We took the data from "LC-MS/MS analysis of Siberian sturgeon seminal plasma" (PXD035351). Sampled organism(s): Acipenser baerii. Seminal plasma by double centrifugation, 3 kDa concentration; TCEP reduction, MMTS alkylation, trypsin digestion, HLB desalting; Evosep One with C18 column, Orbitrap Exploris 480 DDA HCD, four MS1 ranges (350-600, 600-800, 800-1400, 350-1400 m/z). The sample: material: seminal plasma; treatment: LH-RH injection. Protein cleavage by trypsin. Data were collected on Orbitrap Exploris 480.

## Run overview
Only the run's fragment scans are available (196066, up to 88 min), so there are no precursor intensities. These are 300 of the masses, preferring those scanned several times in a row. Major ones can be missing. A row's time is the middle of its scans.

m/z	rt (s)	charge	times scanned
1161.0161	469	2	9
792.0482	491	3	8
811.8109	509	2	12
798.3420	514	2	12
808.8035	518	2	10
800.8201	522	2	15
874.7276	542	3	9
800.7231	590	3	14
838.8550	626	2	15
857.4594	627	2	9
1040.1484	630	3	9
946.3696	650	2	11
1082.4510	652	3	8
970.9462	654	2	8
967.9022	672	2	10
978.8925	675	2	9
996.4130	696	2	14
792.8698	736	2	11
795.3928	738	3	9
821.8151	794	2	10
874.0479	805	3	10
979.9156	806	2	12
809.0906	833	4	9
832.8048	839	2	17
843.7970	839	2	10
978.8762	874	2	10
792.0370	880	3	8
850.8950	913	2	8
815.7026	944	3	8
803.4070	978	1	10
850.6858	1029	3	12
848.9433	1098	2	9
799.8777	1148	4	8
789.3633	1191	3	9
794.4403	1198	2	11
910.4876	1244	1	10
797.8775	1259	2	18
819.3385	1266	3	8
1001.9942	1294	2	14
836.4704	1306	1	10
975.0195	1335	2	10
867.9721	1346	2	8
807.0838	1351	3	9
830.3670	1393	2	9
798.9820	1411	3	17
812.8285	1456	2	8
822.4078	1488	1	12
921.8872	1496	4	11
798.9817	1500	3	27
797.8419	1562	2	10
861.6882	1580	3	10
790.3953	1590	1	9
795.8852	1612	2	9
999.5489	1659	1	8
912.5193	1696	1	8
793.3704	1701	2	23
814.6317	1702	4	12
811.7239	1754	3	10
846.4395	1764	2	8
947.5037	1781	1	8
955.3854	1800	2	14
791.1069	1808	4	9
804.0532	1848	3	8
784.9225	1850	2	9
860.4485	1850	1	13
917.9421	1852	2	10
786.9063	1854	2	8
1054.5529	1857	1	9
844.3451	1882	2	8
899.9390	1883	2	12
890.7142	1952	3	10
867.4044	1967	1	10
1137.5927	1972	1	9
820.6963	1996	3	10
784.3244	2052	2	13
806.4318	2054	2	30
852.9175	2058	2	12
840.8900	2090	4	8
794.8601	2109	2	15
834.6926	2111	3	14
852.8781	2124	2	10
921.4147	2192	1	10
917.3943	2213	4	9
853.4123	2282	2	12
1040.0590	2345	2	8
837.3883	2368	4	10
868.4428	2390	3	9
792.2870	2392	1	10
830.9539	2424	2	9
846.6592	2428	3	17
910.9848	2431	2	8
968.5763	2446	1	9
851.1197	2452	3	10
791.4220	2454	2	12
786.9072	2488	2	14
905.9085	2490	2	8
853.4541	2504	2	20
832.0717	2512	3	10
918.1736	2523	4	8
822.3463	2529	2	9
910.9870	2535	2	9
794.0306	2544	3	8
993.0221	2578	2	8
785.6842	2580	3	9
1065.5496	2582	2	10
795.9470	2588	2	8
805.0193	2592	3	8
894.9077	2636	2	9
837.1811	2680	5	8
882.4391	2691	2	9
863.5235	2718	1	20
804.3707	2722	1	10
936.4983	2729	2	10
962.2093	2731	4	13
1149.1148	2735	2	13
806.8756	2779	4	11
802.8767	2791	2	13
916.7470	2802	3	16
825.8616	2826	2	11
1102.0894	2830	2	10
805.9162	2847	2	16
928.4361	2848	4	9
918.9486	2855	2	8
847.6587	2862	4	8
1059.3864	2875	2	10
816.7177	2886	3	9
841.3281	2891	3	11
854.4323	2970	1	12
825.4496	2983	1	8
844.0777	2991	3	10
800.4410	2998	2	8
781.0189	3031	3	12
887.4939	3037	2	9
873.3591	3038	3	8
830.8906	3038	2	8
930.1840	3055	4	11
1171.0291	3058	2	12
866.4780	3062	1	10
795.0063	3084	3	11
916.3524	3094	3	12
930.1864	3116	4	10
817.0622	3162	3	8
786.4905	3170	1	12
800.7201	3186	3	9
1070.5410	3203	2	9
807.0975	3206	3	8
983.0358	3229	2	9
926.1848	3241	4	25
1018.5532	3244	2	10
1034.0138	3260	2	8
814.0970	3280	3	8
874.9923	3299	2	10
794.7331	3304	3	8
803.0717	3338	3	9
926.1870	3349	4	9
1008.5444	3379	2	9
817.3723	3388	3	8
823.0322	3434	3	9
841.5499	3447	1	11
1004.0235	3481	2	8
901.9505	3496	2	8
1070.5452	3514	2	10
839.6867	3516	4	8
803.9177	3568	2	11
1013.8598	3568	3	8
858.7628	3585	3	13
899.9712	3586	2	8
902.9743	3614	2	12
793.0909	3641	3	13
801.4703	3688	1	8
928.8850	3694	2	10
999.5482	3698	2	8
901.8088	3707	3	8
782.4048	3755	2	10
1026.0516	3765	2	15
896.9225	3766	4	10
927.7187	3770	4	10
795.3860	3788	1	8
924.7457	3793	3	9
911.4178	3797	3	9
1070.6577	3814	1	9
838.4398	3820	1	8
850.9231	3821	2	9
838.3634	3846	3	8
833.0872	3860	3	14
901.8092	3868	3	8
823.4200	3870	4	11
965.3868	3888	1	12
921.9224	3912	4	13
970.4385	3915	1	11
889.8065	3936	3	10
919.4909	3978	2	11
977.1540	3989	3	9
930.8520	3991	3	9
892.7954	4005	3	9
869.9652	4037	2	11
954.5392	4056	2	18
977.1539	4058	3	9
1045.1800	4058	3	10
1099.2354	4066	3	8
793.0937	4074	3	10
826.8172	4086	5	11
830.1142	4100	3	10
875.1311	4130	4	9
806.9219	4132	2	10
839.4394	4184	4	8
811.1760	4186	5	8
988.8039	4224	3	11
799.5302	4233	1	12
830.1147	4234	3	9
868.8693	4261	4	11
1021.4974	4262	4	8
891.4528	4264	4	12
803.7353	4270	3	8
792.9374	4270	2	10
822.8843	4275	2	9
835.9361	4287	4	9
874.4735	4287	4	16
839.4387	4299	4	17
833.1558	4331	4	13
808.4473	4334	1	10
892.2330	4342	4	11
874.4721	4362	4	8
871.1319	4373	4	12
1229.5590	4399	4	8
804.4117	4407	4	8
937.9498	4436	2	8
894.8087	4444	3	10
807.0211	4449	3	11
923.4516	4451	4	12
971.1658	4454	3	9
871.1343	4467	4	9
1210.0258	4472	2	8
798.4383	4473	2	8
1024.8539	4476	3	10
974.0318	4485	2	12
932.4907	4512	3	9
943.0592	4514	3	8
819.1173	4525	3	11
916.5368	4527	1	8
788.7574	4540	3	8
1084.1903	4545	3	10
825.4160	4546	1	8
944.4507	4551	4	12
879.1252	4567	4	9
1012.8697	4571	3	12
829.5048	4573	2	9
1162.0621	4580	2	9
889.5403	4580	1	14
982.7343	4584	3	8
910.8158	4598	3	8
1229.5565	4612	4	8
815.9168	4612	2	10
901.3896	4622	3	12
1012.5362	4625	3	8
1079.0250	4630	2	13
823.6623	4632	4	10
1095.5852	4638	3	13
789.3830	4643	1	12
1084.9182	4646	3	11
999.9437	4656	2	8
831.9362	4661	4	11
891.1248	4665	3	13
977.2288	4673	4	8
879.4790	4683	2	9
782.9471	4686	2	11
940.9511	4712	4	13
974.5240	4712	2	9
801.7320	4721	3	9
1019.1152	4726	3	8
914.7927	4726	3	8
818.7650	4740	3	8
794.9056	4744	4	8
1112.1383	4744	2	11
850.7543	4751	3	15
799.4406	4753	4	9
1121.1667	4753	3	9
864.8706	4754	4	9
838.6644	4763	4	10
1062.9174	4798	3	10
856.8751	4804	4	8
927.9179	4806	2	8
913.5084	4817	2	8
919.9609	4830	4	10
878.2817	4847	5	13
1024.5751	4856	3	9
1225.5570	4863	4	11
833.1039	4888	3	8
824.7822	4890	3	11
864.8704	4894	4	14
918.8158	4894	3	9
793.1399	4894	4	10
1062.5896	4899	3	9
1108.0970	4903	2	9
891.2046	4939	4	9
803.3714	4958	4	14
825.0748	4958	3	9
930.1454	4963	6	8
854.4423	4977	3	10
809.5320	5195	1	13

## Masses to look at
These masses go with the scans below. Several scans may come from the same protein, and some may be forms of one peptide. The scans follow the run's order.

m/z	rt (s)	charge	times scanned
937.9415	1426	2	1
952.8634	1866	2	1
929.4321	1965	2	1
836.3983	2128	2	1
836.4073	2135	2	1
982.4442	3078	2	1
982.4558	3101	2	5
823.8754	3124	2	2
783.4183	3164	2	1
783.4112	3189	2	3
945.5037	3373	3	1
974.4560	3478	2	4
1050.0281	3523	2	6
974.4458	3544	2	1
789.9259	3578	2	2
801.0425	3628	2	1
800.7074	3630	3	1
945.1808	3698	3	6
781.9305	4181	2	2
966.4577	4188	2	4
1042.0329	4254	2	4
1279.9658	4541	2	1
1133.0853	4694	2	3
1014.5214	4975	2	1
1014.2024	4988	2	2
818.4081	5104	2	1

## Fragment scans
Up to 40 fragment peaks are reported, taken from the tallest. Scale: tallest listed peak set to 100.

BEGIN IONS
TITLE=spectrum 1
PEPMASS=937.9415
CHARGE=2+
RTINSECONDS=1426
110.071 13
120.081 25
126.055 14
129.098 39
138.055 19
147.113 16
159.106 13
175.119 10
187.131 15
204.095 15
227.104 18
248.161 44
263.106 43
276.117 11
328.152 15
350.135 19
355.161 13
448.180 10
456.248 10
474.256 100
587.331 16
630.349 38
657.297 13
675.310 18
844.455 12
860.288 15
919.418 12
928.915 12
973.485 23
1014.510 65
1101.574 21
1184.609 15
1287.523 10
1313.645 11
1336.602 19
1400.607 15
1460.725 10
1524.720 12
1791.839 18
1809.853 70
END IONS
Match: FSDFEM[Oxidation]KEEQLPETK as its M+1 isotope
Probability: 0.90
Also possible: none found
Source protein: Prostaglandin reductase 1 (EOD39_13486, A0A662YNJ7, Acipenser ruthenus)
Ions assigned: 474.26 y4, 248.16 y2, 120.08 immonium F, 973.49 y8, 1101.57 y9, 1336.60 b11-64, 350.14 b3, 147.11 y1, 328.15 int(PET), 1400.61 b11, 1184.61 y10-64, 928.92 prec-17^2, 1524.72 y12, 456.25 y4-18, 1460.73 y12-64, 1287.52 b10

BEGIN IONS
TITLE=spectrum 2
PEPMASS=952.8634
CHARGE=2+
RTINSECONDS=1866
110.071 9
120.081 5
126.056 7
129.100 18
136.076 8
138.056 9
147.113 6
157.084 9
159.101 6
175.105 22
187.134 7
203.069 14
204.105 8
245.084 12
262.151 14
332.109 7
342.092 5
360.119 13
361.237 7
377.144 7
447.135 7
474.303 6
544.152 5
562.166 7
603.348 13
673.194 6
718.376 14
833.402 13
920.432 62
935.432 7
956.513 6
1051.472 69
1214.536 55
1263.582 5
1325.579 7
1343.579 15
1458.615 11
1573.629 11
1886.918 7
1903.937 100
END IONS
Match: SN[Deamidated]EDDEYMSDDEIVSR
Probability: 0.98
Also possible: none found
Source protein: Complement C3-like isoform X1 (C3, A0AAD8CN44, Acipenser oxyrinchus)
Ions assigned: 1051.47 y9, 920.43 y8, 1214.54 y10, 1343.58 y11, 718.38 y6, 262.15 y2, 203.07 b2, 833.40 y7, 603.35 y5, 1458.62 y12, 1573.63 y13, 136.08 immonium Y, 447.14 b4, 1325.58 y11-18, 332.11 b3, 562.17 b5, 474.30 y4, 673.19 b6-18, 544.15 b5-18

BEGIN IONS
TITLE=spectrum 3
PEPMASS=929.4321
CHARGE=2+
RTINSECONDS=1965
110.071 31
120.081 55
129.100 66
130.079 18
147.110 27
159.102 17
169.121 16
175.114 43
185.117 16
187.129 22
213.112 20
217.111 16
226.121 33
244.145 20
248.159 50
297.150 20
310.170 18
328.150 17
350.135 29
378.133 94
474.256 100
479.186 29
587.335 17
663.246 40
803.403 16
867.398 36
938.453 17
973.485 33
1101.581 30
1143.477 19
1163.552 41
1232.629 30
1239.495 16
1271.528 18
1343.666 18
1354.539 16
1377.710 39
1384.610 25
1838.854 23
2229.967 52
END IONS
Match: FSDFEMKEEQLPETK
Probability: 0.99
Also possible: none found
Source protein: Prostaglandin reductase 1 (EOD39_13486, A0A662YNJ7, Acipenser ruthenus)
Ions assigned: 474.26 y4, 120.08 immonium F, 248.16 y2, 973.49 y8, 1101.58 y9, 1232.63 y10, 350.14 b3, 147.11 y1, 1384.61 b11, 1143.48 b9, 1343.67 y11-18, 1271.53 b10, 587.34 y5, 328.15 int(PET)

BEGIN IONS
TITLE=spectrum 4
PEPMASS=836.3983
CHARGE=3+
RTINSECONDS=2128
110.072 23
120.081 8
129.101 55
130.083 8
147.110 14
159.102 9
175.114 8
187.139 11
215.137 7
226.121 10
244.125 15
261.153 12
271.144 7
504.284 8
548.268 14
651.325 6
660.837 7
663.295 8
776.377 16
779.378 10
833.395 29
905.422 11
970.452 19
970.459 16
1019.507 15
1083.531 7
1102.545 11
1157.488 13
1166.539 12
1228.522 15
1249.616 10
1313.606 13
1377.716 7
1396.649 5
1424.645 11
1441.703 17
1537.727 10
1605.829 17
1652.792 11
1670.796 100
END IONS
Match: [Gln->pyro-Glu]-QQPDGTFREDAPVIHGEMVGGQR
Probability: 0.90
Also possible: none found
Source protein: Complement C3-like isoform X1 (C3, A0AAD8CN44, Acipenser oxyrinchus)
Ions assigned: 833.40 y8, 110.07 immonium H, 970.45 y9, 776.38 y7, 1019.51 y19-18^2, 1228.52 b11, 1157.49 b10, 1424.65 b13, 1537.73 b14, 663.30 b12^2, 120.08 immonium F, 1083.53 y10, 1396.65 a13

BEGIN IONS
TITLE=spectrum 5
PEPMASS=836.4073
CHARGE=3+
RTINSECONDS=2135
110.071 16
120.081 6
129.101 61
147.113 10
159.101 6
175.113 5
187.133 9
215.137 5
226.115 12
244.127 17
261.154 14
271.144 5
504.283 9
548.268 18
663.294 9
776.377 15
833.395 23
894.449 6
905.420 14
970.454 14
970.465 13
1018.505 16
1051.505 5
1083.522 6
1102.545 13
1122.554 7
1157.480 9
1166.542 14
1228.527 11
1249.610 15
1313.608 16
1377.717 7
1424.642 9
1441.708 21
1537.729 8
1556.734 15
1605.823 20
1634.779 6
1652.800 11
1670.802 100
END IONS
Same precursor as scan 4 and at about the same time. Shared peaks include scan 4's b11, b12^2, b13, b14, y7, y8, y9 and y10.
Match: [Gln->pyro-Glu]-QQPDGTFREDAPVIHGEMVGGQR
Probability: 0.90
Also possible: none found
Source protein: Complement C3-like isoform X1 (C3, A0AAD8CN44, Acipenser oxyrinchus)
Ions assigned: 833.40 y8, 110.07 immonium H, 776.38 y7, 970.45 y9, 1228.53 b11, 1157.48 b10, 663.29 b12^2, 1424.64 b13, 1537.73 b14, 120.08 immonium F, 1083.52 y10
Likely also present: IDKFM[Oxidation]LELDGTENK (2+), giving 147.11 y1, 261.15 y2, 504.28 b4, 548.27 y5, 905.42 y8, 1018.51 y9

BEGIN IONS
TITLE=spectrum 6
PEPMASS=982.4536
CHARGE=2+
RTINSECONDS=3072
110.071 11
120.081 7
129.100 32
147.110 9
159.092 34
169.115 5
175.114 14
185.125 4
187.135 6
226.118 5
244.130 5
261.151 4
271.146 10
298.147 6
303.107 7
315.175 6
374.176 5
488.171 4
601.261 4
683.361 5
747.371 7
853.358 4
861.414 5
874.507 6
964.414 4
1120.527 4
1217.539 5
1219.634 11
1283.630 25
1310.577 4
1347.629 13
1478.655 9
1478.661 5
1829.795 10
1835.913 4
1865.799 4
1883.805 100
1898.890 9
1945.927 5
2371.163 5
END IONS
Match: [Acetyl]-MEWKPM[Oxidation]EINPEM[Oxidation]LNK
Probability: 0.90
Also possible: none found
Source protein: Ubiquitin carboxyl-terminal hydrolase (Uchl1, A0AAD8LV68, Acipenser oxyrinchus)
Ions assigned: 159.09 immonium W, 1283.63 y11-64, 1347.63 y11, 147.11 y1, 747.37 y6, 303.11 b2, 861.41 y7, 1217.54 b9, 244.13 y2-17, 261.15 y2, 601.26 int(PM[Oxidation]EIN)

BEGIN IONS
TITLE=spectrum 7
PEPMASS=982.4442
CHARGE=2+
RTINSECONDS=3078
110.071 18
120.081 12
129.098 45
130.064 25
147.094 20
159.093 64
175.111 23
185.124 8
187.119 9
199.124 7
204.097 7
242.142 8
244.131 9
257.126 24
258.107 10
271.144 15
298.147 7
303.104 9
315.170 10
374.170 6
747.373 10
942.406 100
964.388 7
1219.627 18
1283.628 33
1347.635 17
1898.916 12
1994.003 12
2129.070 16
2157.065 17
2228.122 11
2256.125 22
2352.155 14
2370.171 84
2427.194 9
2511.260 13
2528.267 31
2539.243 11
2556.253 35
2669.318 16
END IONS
The same precursor as scan 6 and at about the same time. The peaks in common include that scan's b2, y6 and y11.
Match: [Acetyl]-MEWKPM[Oxidation]EINPEM[Oxidation]LNK
Probability: 0.60
Also possible: none found
Source protein: Ubiquitin carboxyl-terminal hydrolase (Uchl1, A0AAD8LV68, Acipenser oxyrinchus), if the peptide is right
Ions assigned: 159.09 immonium W, 1283.63 y11-64, 1347.64 y11, 747.37 y6, 303.10 b2, 244.13 y2-17

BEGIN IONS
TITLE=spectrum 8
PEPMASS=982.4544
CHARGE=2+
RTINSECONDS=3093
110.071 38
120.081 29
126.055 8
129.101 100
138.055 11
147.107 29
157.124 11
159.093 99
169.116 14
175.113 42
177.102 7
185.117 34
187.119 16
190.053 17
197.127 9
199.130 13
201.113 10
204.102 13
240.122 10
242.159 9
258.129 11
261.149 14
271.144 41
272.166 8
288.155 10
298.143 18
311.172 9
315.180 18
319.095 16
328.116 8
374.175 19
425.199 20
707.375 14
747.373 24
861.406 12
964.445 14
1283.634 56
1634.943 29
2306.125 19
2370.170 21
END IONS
Match: [Acetyl]-M[Oxidation]EWKPMEINPEM[Oxidation]LNK
Probability: 0.90
Also possible: none found
Source protein: Ubiquitin carboxyl-terminal hydrolase (Uchl1, A0AAD8LV68, Acipenser oxyrinchus)
Ions assigned: 129.10 y1-18, 159.09 immonium W, 747.37 y6, 190.05 b1, 319.10 b2, 861.41 y7

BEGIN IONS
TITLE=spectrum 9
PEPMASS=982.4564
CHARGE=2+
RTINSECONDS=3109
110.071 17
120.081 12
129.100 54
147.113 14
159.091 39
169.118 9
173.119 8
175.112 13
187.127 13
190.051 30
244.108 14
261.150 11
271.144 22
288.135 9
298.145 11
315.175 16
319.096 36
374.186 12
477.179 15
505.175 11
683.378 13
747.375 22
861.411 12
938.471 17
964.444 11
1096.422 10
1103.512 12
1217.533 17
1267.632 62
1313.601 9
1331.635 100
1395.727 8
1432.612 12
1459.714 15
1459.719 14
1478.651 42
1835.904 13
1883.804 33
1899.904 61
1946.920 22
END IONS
The same precursor as scan 8 and at about the same time. The peaks in common include scan 8's b1, b2, y6 and y7.
Match: [Acetyl]-M[Oxidation]EWKPMEINPEM[Oxidation]LNK
Probability: 0.99
Also possible: none found
Source protein: Ubiquitin carboxyl-terminal hydrolase (Uchl1, A0AAD8LV68, Acipenser oxyrinchus)
Ions assigned: 1331.64 y11, 1267.63 y11-64, 159.09 immonium W, 319.10 b2, 190.05 b1, 747.38 y6, 1217.53 b9, 477.18 a3, 147.11 y1, 1459.72 y12, 861.41 y7, 505.18 b3, 1395.73 y12-64

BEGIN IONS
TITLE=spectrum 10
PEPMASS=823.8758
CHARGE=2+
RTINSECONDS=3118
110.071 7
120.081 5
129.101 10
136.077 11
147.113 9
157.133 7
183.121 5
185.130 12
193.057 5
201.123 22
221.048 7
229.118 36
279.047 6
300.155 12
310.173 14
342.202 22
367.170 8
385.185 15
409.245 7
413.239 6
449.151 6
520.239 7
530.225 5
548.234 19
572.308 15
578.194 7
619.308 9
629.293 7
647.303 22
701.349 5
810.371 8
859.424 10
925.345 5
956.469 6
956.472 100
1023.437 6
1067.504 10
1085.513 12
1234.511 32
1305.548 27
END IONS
Match: LDIAC[Methylthio]EPGTEYVYK
Probability: 0.99
Also possible: none found
Source protein: Complement C3-like isoform X1 (C3, A0AAD8CN44, Acipenser oxyrinchus)
Ions assigned: 956.47 y8, 229.12 b2, 1234.51 y10, 1305.55 y11, 342.20 b3, 201.12 a2, 647.30 int(PGTEYV), 548.23 int(PGTEY), 572.31 y4, 310.17 y2, 185.13 int(IA), 300.16 int(DIA), 1085.51 y9, 136.08 immonium Y, 129.10 y1-18, 1067.50 y9-18, 859.42 y7, 147.11 y1, 409.25 y3, 157.13 int(IA-28), 449.15 int(DIAC[Methylthio]), 413.24 b4, 279.05 int(C[Methylthio]E), 701.35 y5

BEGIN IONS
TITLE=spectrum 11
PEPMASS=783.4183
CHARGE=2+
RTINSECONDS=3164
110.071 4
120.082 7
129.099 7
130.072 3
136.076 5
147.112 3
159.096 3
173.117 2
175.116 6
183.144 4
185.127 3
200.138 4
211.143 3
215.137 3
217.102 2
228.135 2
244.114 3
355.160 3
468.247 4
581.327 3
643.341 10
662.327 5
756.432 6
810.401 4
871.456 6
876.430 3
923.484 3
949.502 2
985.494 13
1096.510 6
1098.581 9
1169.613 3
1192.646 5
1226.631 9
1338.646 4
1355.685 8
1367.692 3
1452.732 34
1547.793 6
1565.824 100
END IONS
Match: LPEGALNDLPELER
Probability: 0.90
Also possible: none found
Source protein: Rho-associated protein kinase 2 (EOD39_3238, A0A444UPC7, Acipenser ruthenus)
Ions assigned: 1565.82 prec, 1452.73 y13, 985.49 y8, 643.34 y5, 1098.58 y9, 1226.63 y11, 1355.69 y12, 756.43 y6, 871.46 y7, 175.12 y1, 468.25 b5, 1338.65 y12-17, 810.40 b8, 211.14 b2, 1169.61 y10, 923.48 b9, 581.33 b6, 355.16 int(PEGA)

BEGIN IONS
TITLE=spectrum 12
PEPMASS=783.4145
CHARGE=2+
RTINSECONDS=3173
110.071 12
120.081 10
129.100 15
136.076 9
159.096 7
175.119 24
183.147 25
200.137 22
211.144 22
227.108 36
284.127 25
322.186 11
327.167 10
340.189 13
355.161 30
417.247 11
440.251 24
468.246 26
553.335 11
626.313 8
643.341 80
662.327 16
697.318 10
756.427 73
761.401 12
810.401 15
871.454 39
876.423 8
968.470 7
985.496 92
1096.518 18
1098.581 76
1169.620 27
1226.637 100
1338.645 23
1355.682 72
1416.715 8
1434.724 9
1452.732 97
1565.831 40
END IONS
Same precursor as scan 11 and at about the same time. Shared peaks include scan 11's y6, y7, y8, y9, y10, y11, y12 and y13.
Match: LPEGALNDLPELER
Probability: 0.99
Also possible: none found
Source protein: Rho-associated protein kinase 2 (EOD39_3238, A0A444UPC7, Acipenser ruthenus)
Ions assigned: 1226.64 y11, 1452.73 y13, 985.50 y8, 643.34 y5, 1098.58 y9, 756.43 y6, 1355.68 y12, 871.45 y7, 355.16 int(PEGA), 1169.62 y10, 468.25 b5, 183.15 a2, 440.25 a5, 175.12 y1, 1338.65 y12-17, 211.14 b2, 810.40 b8, 340.19 b3, 417.25 y3, 1434.72 y13-18, 626.31 y5-17, 968.47 y8-17

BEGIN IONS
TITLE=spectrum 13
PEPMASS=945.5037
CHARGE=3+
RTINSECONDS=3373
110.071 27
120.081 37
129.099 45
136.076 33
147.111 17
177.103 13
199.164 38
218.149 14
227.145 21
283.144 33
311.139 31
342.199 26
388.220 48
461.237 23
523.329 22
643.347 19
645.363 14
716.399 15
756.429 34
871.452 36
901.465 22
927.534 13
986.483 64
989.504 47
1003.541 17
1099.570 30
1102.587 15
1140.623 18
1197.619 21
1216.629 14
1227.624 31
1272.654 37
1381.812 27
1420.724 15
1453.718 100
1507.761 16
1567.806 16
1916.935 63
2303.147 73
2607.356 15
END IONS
Relative to scan 11, this peptide measures about 1268.67 Da heavier. Shared peaks include that scan's y5, y6 and y7.
Match: ILDLSNNKLEKLPEGALN[Deamidated]DLPELER
Probability: 0.90
Also possible: none found
Source protein: Rho-associated protein kinase 2 (EOD39_3238, A0A444UPC7, Acipenser ruthenus)
Ions assigned: 1453.72 y13, 986.48 y8, 871.45 y7, 756.43 y6, 1227.62 y11, 1099.57 y9, 1381.81 b12, 342.20 b3, 643.35 y5, 1140.62 b10

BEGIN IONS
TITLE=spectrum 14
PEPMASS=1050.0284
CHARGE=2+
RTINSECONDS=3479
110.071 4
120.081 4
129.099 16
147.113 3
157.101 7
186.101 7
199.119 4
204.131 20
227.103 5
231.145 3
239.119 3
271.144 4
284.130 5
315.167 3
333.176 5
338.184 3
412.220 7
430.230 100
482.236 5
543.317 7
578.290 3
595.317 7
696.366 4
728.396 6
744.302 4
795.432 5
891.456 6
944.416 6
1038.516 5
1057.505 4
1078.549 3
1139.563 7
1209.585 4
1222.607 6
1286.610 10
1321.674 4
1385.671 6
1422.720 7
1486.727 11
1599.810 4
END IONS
Match: GVGQGTLTVM[Oxidation]TFYNAIPEGK
Probability: 0.99
Also possible: none found
Source protein: Complement C3-like isoform X1 (C3, A0AAD8CN44, Acipenser oxyrinchus)
Ions assigned: 430.23 y4, 204.13 y2, 1486.73 y13, 1286.61 y11, 543.32 y5, 1139.56 y10, 595.32 b7-18, 412.22 y4-18, 1422.72 y13-64, 728.40 y7, 1385.67 y12, 1222.61 y11-64, 891.46 y8, 1038.52 y9, 227.10 int(PE), 333.18 y3, 482.24 b6-18, 795.43 b9-18, 1321.67 y12-64, 120.08 immonium F, 696.37 b8-18, 1599.81 y14, 315.17 y3-18, 147.11 y1

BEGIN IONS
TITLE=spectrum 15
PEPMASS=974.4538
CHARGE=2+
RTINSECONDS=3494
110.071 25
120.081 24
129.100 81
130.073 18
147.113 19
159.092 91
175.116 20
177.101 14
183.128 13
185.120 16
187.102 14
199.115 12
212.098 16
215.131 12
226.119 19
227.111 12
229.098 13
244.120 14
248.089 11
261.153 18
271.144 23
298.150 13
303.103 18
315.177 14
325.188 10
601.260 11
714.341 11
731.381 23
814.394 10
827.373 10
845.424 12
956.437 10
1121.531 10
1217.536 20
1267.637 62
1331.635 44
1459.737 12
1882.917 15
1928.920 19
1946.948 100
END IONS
Against scan 6, this peptide measures about 16.00 Da lighter. Shared peaks include scan 6's b2, b9, y1 and y2. Moved by the same mass: scan 6's y6 to 731.38, y7 to 845.42, y11 to 1331.64.
Match: [Acetyl]-MEWKPM[Oxidation]EINPEMLNK
Probability: 0.99
Also possible: none found
Source protein: Ubiquitin carboxyl-terminal hydrolase (Uchl1, A0AAD8LV68, Acipenser oxyrinchus)
Ions assigned: 159.09 immonium W, 1267.64 y11-64, 1331.64 y11, 731.38 y6, 1217.54 b9, 147.11 y1, 261.15 y2, 303.10 b2, 1459.74 y12, 845.42 y7, 714.34 b5, 814.39 y13-18^2, 325.19 int(INP)

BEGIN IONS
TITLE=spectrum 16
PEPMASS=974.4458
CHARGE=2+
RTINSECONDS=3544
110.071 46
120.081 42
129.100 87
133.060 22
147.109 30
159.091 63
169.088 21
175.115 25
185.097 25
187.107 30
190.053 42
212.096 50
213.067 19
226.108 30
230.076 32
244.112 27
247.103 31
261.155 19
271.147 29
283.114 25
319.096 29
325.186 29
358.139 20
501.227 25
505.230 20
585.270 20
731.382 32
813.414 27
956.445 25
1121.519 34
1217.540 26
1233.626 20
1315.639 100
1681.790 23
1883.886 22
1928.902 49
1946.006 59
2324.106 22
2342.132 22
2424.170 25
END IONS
Same precursor as scan 15. A modification may sit on another residue here, which would move the fragments between the two sites. Shared peaks include that scan's b9, y2 and y6.
Match: [Acetyl]-M[Oxidation]EWKPMEINPEMLNK
Probability: 0.90
Also possible: none found
Source protein: Ubiquitin carboxyl-terminal hydrolase (Uchl1, A0AAD8LV68, Acipenser oxyrinchus)
Ions assigned: 1315.64 y11, 159.09 immonium W, 190.05 b1, 731.38 y6, 319.10 b2, 325.19 int(INP), 1217.54 b9, 585.27 int(PMEIN), 261.16 y2

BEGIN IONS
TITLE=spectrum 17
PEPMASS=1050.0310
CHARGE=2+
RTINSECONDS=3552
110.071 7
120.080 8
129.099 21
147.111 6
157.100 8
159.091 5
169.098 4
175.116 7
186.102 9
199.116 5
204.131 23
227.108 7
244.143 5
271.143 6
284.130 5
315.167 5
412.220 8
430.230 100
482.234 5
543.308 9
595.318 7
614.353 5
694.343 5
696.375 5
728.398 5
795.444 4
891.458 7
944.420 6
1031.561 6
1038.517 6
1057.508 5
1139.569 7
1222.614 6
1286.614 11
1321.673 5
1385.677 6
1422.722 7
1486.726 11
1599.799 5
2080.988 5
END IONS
The same precursor as scan 14. Recurring here: scan 14's y7, y8, y9, y10, y11, y12, y13 and y14.
Match: GVGQGTLTVM[Oxidation]TFYNAIPEGK
Probability: 0.99
Also possible: none found
Source protein: Complement C3-like isoform X1 (C3, A0AAD8CN44, Acipenser oxyrinchus)
Ions assigned: 430.23 y4, 204.13 y2, 1486.73 y13, 1286.61 y11, 543.31 y5, 157.10 b2, 120.08 immonium F, 412.22 y4-18, 595.32 b7-18, 1422.72 y13-64, 1139.57 y10, 891.46 y8, 1385.68 y12, 1222.61 y11-64, 147.11 y1, 1038.52 y9, 482.23 b6-18, 728.40 y7, 614.35 y6, 1321.67 y12-64, 315.17 y3-18, 696.38 b8-18, 1599.80 y14, 795.44 b9-18

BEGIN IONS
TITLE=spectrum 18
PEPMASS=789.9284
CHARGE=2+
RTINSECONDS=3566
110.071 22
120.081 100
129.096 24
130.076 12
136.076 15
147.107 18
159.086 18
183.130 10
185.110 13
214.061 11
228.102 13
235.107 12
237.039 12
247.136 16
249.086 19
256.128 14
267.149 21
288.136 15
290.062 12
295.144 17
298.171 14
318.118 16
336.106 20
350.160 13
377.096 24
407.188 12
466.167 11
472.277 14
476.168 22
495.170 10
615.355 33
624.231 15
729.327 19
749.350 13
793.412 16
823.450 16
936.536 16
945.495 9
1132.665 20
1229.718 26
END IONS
Match: TM[Oxidation]TPPVIATLYLDK
Probability: 0.70
Also possible: none found
Source protein: Complement C3-like isoform X1 (C3, A0AAD8CN44, Acipenser oxyrinchus), if the peptide is right
Ions assigned: 615.36 y11^2, 1229.72 y11, 1132.67 y10, 249.09 b2, 823.45 y7, 936.54 y8, 136.08 immonium Y

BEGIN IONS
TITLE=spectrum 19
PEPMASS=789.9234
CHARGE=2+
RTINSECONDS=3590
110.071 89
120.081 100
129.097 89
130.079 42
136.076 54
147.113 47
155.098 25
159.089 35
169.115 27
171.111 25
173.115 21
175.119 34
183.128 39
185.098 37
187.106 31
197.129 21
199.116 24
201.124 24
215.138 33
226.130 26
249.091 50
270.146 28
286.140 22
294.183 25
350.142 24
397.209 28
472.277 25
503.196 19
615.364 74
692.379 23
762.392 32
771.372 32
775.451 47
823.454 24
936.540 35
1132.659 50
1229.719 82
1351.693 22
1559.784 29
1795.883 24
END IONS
Match: TM[Oxidation]TPPVIATLYLDK
Probability: 0.85
Also possible: none found
Source protein: Complement C3-like isoform X1 (C3, A0AAD8CN44, Acipenser oxyrinchus)
Ions assigned: 1229.72 y11, 615.36 y11^2, 136.08 immonium Y, 1132.66 y10, 249.09 b2, 147.11 y1, 936.54 y8, 294.18 int(PPV), 823.45 y7, 350.14 b3, 286.14 b3-64

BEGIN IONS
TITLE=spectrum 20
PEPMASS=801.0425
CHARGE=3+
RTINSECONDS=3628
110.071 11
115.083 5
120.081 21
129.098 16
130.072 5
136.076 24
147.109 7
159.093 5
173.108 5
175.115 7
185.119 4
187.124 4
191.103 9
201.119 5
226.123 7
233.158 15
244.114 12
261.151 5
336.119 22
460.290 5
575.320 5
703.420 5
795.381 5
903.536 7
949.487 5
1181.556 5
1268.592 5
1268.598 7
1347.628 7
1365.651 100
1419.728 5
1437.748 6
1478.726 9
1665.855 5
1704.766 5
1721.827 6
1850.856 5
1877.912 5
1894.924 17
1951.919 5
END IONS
Match: YGDLTEDQLPSC[Methylthio]ESLKDTIAR as its M+1 isotope
Probability: 0.99
Also possible: none found
Source protein: Phosphoglycerate mutase (EOD39_6143, A0A662Z0A7, Acipenser ruthenus)
Ions assigned: 1365.65 y12, 136.08 immonium Y, 336.12 b3, 1478.73 y13, 1268.60 y11, 1347.63 y12-18, 903.54 y8, 1721.83 y15, 1951.92 y17, 1850.86 y16, 460.29 y4, 703.42 y6, 795.38 y14-17^2, 1181.56 y10, 575.32 y5, 1704.77 y15-17

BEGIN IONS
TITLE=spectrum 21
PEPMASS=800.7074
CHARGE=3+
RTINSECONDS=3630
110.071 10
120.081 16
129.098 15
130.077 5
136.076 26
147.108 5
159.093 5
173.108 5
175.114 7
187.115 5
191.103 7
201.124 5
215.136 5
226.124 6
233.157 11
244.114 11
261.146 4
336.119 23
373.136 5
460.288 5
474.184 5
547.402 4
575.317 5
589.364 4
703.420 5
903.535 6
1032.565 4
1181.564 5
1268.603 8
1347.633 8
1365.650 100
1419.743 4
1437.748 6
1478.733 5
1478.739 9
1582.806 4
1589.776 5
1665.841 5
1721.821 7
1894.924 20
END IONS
Match: YGDLTEDQLPSC[Methylthio]ESLKDTIAR
Probability: 0.99
Also possible: none found
Source protein: Phosphoglycerate mutase (EOD39_6143, A0A662Z0A7, Acipenser ruthenus)
Ions assigned: 1365.65 y12, 136.08 immonium Y, 336.12 b3, 1268.60 y11, 1347.63 y12-18, 1721.82 y15, 575.32 y5, 1181.56 y10, 373.14 int(EDQ), 1589.78 y14-17, 1478.73 y13, 460.29 y4, 474.18 int(TEDQ), 201.12 int(SL), 1032.57 y9

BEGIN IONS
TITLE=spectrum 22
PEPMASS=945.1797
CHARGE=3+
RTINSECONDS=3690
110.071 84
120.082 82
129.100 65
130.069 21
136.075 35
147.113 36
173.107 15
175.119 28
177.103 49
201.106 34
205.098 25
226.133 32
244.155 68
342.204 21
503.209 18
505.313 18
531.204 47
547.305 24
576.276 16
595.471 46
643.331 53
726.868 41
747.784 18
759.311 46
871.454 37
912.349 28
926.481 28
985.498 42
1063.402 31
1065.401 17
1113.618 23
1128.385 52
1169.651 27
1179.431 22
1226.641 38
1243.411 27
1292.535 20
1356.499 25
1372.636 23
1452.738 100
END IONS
Against scan 13, this peptide measures about 0.97 Da lighter. The peaks in common include scan 13's b3 and y7. Shifted by that mass: scan 13's y8 to 985.50, y11 to 1226.64, y13 to 1452.74.
Match: ILDLSNNKLEKLPEGALNDLPELER
Probability: 0.90
Also possible: none found
Source protein: Rho-associated protein kinase 2 (EOD39_3238, A0A444UPC7, Acipenser ruthenus)
Ions assigned: 1452.74 y13, 985.50 y8, 726.87 y13^2, 1226.64 y11, 871.45 y7, 175.12 y1, 342.20 b3

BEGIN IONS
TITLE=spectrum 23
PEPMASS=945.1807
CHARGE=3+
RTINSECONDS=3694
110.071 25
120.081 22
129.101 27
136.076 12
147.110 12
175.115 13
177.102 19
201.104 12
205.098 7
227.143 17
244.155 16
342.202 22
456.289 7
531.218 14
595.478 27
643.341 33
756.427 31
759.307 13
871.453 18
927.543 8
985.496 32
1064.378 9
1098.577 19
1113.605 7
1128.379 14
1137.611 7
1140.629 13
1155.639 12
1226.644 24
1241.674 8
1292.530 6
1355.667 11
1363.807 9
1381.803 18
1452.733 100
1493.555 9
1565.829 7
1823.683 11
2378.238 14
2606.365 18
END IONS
The same precursor as scan 22 and at about the same time. Shared peaks include that scan's b3, y7, y8, y11 and y13.
Match: ILDLSNNKLEKLPEGALNDLPELER
Probability: 0.90
Also possible: none found
Source protein: Rho-associated protein kinase 2 (EOD39_3238, A0A444UPC7, Acipenser ruthenus)
Ions assigned: 1452.73 y13, 643.34 y5, 985.50 y8, 756.43 y6, 1226.64 y11, 342.20 b3, 1098.58 y9, 1381.80 b12, 871.45 y7, 1140.63 b10, 1355.67 y12, 1363.81 b12-18, 1565.83 y14, 1137.61 y20-18^2

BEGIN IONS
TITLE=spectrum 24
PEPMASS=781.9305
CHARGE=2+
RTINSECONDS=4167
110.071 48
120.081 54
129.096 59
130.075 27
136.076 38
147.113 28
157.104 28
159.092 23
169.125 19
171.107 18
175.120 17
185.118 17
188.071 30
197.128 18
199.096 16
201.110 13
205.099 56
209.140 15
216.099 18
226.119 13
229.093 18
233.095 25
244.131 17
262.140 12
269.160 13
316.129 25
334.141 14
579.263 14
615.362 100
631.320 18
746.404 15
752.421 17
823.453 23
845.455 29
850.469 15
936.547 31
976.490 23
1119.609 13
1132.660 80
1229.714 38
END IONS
Against scan 19, this peptide measures about 15.99 Da lighter. Shared peaks include scan 19's y1, y7, y8, y10, y11 and y11^2.
Match: TMTPPVIATLYLDK
Probability: 0.99
Also possible: none found
Source protein: Complement C3-like isoform X1 (C3, A0AAD8CN44, Acipenser oxyrinchus)
Ions assigned: 615.36 y11^2, 1132.66 y10, 205.10 a2, 136.08 immonium Y, 1229.71 y11, 936.55 y8, 147.11 y1, 316.13 b3-18, 233.10 b2, 823.45 y7, 197.13 int(PV), 752.42 y6, 244.13 y2-18, 334.14 b3, 262.14 y2

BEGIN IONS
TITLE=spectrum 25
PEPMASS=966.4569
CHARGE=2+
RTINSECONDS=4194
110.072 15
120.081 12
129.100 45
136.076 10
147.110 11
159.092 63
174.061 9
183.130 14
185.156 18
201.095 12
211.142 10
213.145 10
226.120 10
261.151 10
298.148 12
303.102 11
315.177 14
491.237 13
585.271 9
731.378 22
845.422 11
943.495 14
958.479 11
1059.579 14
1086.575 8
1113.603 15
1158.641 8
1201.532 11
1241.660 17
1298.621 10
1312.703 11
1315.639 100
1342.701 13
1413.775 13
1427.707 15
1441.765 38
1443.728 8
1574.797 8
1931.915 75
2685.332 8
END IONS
Relative to scan 16, this peptide measures about 15.98 Da lighter. Recurring here: that scan's y2, y6 and y11.
Match: [Acetyl]-MEWKPMEINPEMLNK
Probability: 0.99
Also possible: none found
Source protein: Ubiquitin carboxyl-terminal hydrolase (Uchl1, A0AAD8LV68, Acipenser oxyrinchus)
Ions assigned: 1315.64 y11, 1931.92 prec, 159.09 immonium W, 731.38 y6, 303.10 b2, 1201.53 b9, 845.42 y7, 147.11 y1, 261.15 y2, 1298.62 y11-17, 174.06 b1, 585.27 int(PMEIN), 1443.73 y12

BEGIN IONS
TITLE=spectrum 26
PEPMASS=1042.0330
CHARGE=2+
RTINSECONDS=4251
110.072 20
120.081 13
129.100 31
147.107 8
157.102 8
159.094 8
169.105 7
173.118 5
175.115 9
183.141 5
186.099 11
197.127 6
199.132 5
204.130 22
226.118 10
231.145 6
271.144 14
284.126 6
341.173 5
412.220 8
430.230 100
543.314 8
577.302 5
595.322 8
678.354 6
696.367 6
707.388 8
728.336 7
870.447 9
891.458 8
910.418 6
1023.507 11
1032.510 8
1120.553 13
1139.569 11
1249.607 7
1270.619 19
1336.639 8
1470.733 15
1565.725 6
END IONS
Against scan 14, this peptide measures about 15.99 Da lighter. Shared peaks include scan 14's y4, y5, y8 and y10. Moved by the same mass: that scan's y11 to 1270.62, y13 to 1470.73.
Match: GVGQGTLTVMTFYNAIPEGK
Probability: 0.90
Also possible: none found
Source protein: Complement C3-like isoform X1 (C3, A0AAD8CN44, Acipenser oxyrinchus)
Ions assigned: 430.23 y4, 129.10 a2, 1270.62 y11, 1470.73 y13, 120.08 immonium F, 1139.57 y10, 412.22 y4-18, 543.31 y5, 595.32 b7-18, 891.46 y8, 284.13 int(PEG), 696.37 b8-18

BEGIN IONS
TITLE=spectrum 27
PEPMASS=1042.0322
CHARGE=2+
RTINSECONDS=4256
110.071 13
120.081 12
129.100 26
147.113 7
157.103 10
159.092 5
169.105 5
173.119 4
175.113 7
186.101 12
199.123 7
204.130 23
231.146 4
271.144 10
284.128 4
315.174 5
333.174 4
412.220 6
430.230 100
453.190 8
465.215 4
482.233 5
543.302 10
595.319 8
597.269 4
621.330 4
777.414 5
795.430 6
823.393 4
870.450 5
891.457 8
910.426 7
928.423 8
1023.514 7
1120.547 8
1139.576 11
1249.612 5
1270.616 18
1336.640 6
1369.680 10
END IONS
The same precursor as scan 26 and at about the same time. Shared peaks include scan 26's y4, y8, y10 and y11.
Match: GVGQGTLTVMTFYNAIPEGK
Probability: 0.90
Also possible: none found
Source protein: Complement C3-like isoform X1 (C3, A0AAD8CN44, Acipenser oxyrinchus)
Ions assigned: 430.23 y4, 129.10 a2, 1270.62 y11, 120.08 immonium F, 1139.58 y10, 1369.68 y12, 891.46 y8, 595.32 b7-18, 147.11 y1, 795.43 b9-18, 412.22 y4-18, 482.23 b6-18, 333.17 y3

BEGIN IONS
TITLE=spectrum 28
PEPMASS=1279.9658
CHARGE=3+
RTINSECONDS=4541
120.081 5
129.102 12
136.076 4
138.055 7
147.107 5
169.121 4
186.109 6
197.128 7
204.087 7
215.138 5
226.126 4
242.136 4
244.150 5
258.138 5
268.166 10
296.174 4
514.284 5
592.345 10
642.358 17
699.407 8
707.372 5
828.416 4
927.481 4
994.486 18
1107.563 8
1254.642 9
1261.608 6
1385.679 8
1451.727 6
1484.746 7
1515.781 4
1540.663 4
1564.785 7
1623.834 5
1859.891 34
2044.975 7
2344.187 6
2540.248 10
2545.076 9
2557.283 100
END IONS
Match: YYKPGMPFDVM[Oxidation]VVVVNPDGSPASNIDVVADPGNVAGK as its M+3 isotope
Probability: 0.30
Also possible: YYKP[Oxidation]GMPFDVMVVVVNPDGSPASNIDVVADPGNVAGK as its M+3 isotope - 0.15; YYKPGM[Oxidation]PFDVMVVVVNPDGSPASNIDVVADPGNVAGK as its M+3 isotope - 0.10
Source protein: Complement C3-like isoform X1 (C3, A0AAD8CN44, Acipenser oxyrinchus), if the peptide is right
Ions assigned under the best match: 642.36 y7, 129.10 y1-18, 1623.83 y17, 120.08 immonium F, 828.42 y9, 136.08 immonium Y, 927.48 y10

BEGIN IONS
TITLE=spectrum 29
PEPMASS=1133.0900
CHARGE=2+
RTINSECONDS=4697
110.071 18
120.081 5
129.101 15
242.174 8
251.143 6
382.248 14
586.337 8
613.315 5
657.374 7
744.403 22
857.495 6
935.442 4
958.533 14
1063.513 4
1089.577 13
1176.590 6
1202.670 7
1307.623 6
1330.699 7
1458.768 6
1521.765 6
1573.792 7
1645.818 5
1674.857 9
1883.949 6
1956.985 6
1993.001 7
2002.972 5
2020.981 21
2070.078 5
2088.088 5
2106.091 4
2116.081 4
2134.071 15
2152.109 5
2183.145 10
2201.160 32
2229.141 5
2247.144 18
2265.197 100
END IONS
Match: LSRN[Deamidated]GKSLTTSQ[Deamidated]YLMHEVAK
Probability: 0.40
Also possible: LSRN[Deamidated]GKSLTTSQYLMHEVAK as its M+1 isotope - 0.25
Source protein: Constitutive coactivator of PPAR-gamma-like protein 1 isoform X2 (FAM120A, A0AAD8FY03, Acipenser oxyrinchus), if the peptide is right
Ions assigned under the best match: 744.40 b7, 110.07 immonium H, 2134.07 y19-18, 958.53 b9, 657.37 b6, 1521.77 y13, 857.50 b8, 1307.62 y11, 2152.11 y19

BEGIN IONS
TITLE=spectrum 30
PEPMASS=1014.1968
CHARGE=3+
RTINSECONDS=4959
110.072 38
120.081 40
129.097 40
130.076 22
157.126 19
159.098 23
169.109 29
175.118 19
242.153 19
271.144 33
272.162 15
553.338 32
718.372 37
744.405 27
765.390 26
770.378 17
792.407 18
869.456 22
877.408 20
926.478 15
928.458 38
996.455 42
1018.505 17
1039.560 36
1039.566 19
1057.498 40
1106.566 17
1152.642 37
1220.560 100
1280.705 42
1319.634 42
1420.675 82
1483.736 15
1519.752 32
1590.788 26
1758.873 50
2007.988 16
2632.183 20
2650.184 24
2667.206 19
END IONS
Match: VHKEFEVGLIQPAAVTVYEYYALENR as its M+2 isotope
Probability: 0.99
Also possible: none found
Source protein: Complement C3-like isoform X1 (C3, A0AAD8CN44, Acipenser oxyrinchus)
Ions assigned: 1220.56 y9, 1420.68 y11, 1758.87 y15, 1280.71 b11, 1319.63 y10, 120.08 immonium F, 1057.50 y8, 928.46 y7, 110.07 immonium H, 1152.64 b10, 1039.56 b9, 1519.75 y12, 765.39 y6, 1590.79 y13, 869.46 b7, 175.12 y1, 242.15 int(IQ), 770.38 b6, 272.16 int(AVT), 926.48 b8

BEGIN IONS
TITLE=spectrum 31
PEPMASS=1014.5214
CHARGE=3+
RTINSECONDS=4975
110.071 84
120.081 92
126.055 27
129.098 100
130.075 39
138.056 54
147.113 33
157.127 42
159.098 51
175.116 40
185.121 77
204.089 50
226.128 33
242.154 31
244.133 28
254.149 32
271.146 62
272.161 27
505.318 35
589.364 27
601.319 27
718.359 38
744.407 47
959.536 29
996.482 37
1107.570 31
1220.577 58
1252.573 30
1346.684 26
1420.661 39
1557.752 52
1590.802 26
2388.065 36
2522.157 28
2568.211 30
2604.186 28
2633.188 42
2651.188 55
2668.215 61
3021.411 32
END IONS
Match: VHKEFEVGLIQPAAVTVYEYYALENR as its M+3 isotope
Probability: 0.25
Also possible: VHKEFEVGLIQ[Deamidated]PAAVTVYEYYALENR as its M+2 isotope - 0.15
Source protein: Complement C3-like isoform X1 (C3, A0AAD8CN44, Acipenser oxyrinchus), if the peptide is right
Ions assigned under the best match: 120.08 immonium F, 110.07 immonium H, 1220.58 y9, 175.12 y1, 1420.66 y11, 1590.80 y13

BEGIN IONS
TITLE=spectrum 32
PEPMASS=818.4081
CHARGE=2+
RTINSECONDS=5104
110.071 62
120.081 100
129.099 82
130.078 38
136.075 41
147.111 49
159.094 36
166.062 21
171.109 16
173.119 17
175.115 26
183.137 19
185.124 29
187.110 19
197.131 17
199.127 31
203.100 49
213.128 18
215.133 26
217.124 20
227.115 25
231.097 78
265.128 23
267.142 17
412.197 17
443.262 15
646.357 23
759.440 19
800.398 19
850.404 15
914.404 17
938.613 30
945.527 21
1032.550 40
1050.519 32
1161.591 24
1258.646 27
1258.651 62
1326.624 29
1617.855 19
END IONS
Match: TEFPESWLWDVVK
Probability: 0.99
Also possible: none found
Source protein: Complement C3-like isoform X1 (C3, A0AAD8CN44, Acipenser oxyrinchus)
Ions assigned: 120.08 immonium F, 231.10 b2, 203.10 a2, 147.11 y1, 1032.55 y8, 159.09 immonium W, 1258.65 y10, 1161.59 y9, 646.36 y5, 945.53 y7, 759.44 y6

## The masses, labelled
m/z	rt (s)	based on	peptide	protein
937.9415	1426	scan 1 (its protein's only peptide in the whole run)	FSDFEM[Oxidation]KEEQLPETK as its M+1 isotope	Prostaglandin reductase 1 (A0A662YNJ7) (rests on one peptide)
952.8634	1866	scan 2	SN[Deamidated]EDDEYMSDDEIVSR	Complement C3-like isoform X1 (A0AAD8CN44)
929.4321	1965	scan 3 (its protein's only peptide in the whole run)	FSDFEMKEEQLPETK	Prostaglandin reductase 1 (A0A662YNJ7) (rests on one peptide)
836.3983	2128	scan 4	[Gln->pyro-Glu]-QQPDGTFREDAPVIHGEMVGGQR	Complement C3-like isoform X1 (A0AAD8CN44)
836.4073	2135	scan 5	[Gln->pyro-Glu]-QQPDGTFREDAPVIHGEMVGGQR	Complement C3-like isoform X1 (A0AAD8CN44)
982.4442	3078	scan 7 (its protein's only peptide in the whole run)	[Acetyl]-MEWKPM[Oxidation]EINPEM[Oxidation]LNK (uncertain)	Uchl1, if the peptide is right (rests on one peptide)
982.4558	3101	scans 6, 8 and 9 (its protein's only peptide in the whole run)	[Acetyl]-M[Oxidation]EWKPMEINPEM[Oxidation]LNK	Uchl1 (rests on one peptide)
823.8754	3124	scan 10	LDIAC[Methylthio]EPGTEYVYK	Complement C3-like isoform X1 (A0AAD8CN44)
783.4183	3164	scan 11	LPEGALNDLPELER	Rho-associated protein kinase 2 (A0A444UPC7)
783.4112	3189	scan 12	LPEGALNDLPELER	Rho-associated protein kinase 2 (A0A444UPC7)
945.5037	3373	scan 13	ILDLSNNKLEKLPEGALN[Deamidated]DLPELER	Rho-associated protein kinase 2 (A0A444UPC7)
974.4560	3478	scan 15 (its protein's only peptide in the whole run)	[Acetyl]-MEWKPM[Oxidation]EINPEMLNK	Uchl1 (rests on one peptide)
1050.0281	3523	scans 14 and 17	GVGQGTLTVM[Oxidation]TFYNAIPEGK	Complement C3-like isoform X1 (A0AAD8CN44)
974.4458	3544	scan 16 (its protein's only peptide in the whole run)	[Acetyl]-M[Oxidation]EWKPMEINPEMLNK	Uchl1 (rests on one peptide)
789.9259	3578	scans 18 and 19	TM[Oxidation]TPPVIATLYLDK	Complement C3-like isoform X1 (A0AAD8CN44)
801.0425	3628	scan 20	YGDLTEDQLPSC[Methylthio]ESLKDTIAR as its M+1 isotope	Phosphoglycerate mutase (A0A662Z0A7)
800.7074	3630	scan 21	YGDLTEDQLPSC[Methylthio]ESLKDTIAR	Phosphoglycerate mutase (A0A662Z0A7)
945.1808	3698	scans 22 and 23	ILDLSNNKLEKLPEGALNDLPELER	Rho-associated protein kinase 2 (A0A444UPC7)
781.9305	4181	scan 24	TMTPPVIATLYLDK	Complement C3-like isoform X1 (A0AAD8CN44)
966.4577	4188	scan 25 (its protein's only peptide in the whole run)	[Acetyl]-MEWKPMEINPEMLNK	Uchl1 (rests on one peptide)
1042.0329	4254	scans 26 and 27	GVGQGTLTVMTFYNAIPEGK	Complement C3-like isoform X1 (A0AAD8CN44)
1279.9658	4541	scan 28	YYKPGMPFDVM[Oxidation]VVVVNPDGSPASNIDVVADPGNVAGK as its M+3 isotope (only a guess)	Complement C3-like isoform X1 (A0AAD8CN44), if the peptide is right
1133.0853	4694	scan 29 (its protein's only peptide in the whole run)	LSRN[Deamidated]GKSLTTSQ[Deamidated]YLMHEVAK (only a guess)	FAM120A, if the peptide is right (rests on one peptide)
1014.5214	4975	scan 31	VHKEFEVGLIQPAAVTVYEYYALENR as its M+3 isotope (only a guess)	Complement C3-like isoform X1 (A0AAD8CN44), if the peptide is right
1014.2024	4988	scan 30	VHKEFEVGLIQPAAVTVYEYYALENR as its M+2 isotope	Complement C3-like isoform X1 (A0AAD8CN44)
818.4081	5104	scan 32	TEFPESWLWDVVK	Complement C3-like isoform X1 (A0AAD8CN44)

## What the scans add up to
- Scans 2, 4, 5, 10, 14, 17, 19, 24, 26, 27, 30 and 32: 7 peptides of Complement C3-like isoform X1 (C3, A0AAD8CN44, Acipenser oxyrinchus). These scans cover residues 744-772, 1018-1031, 1113-1135, 1335-1354, 1462-1487 and 1533-1546 of its 1662 residues. Scans 18, 28 and 31 may belong here too.
- Scans 11, 12, 13, 22 and 23: 2 peptides of Rho-associated protein kinase 2 (EOD39_3238, A0A444UPC7, Acipenser ruthenus). These scans cover residues 1946-1970 of its 2106 residues.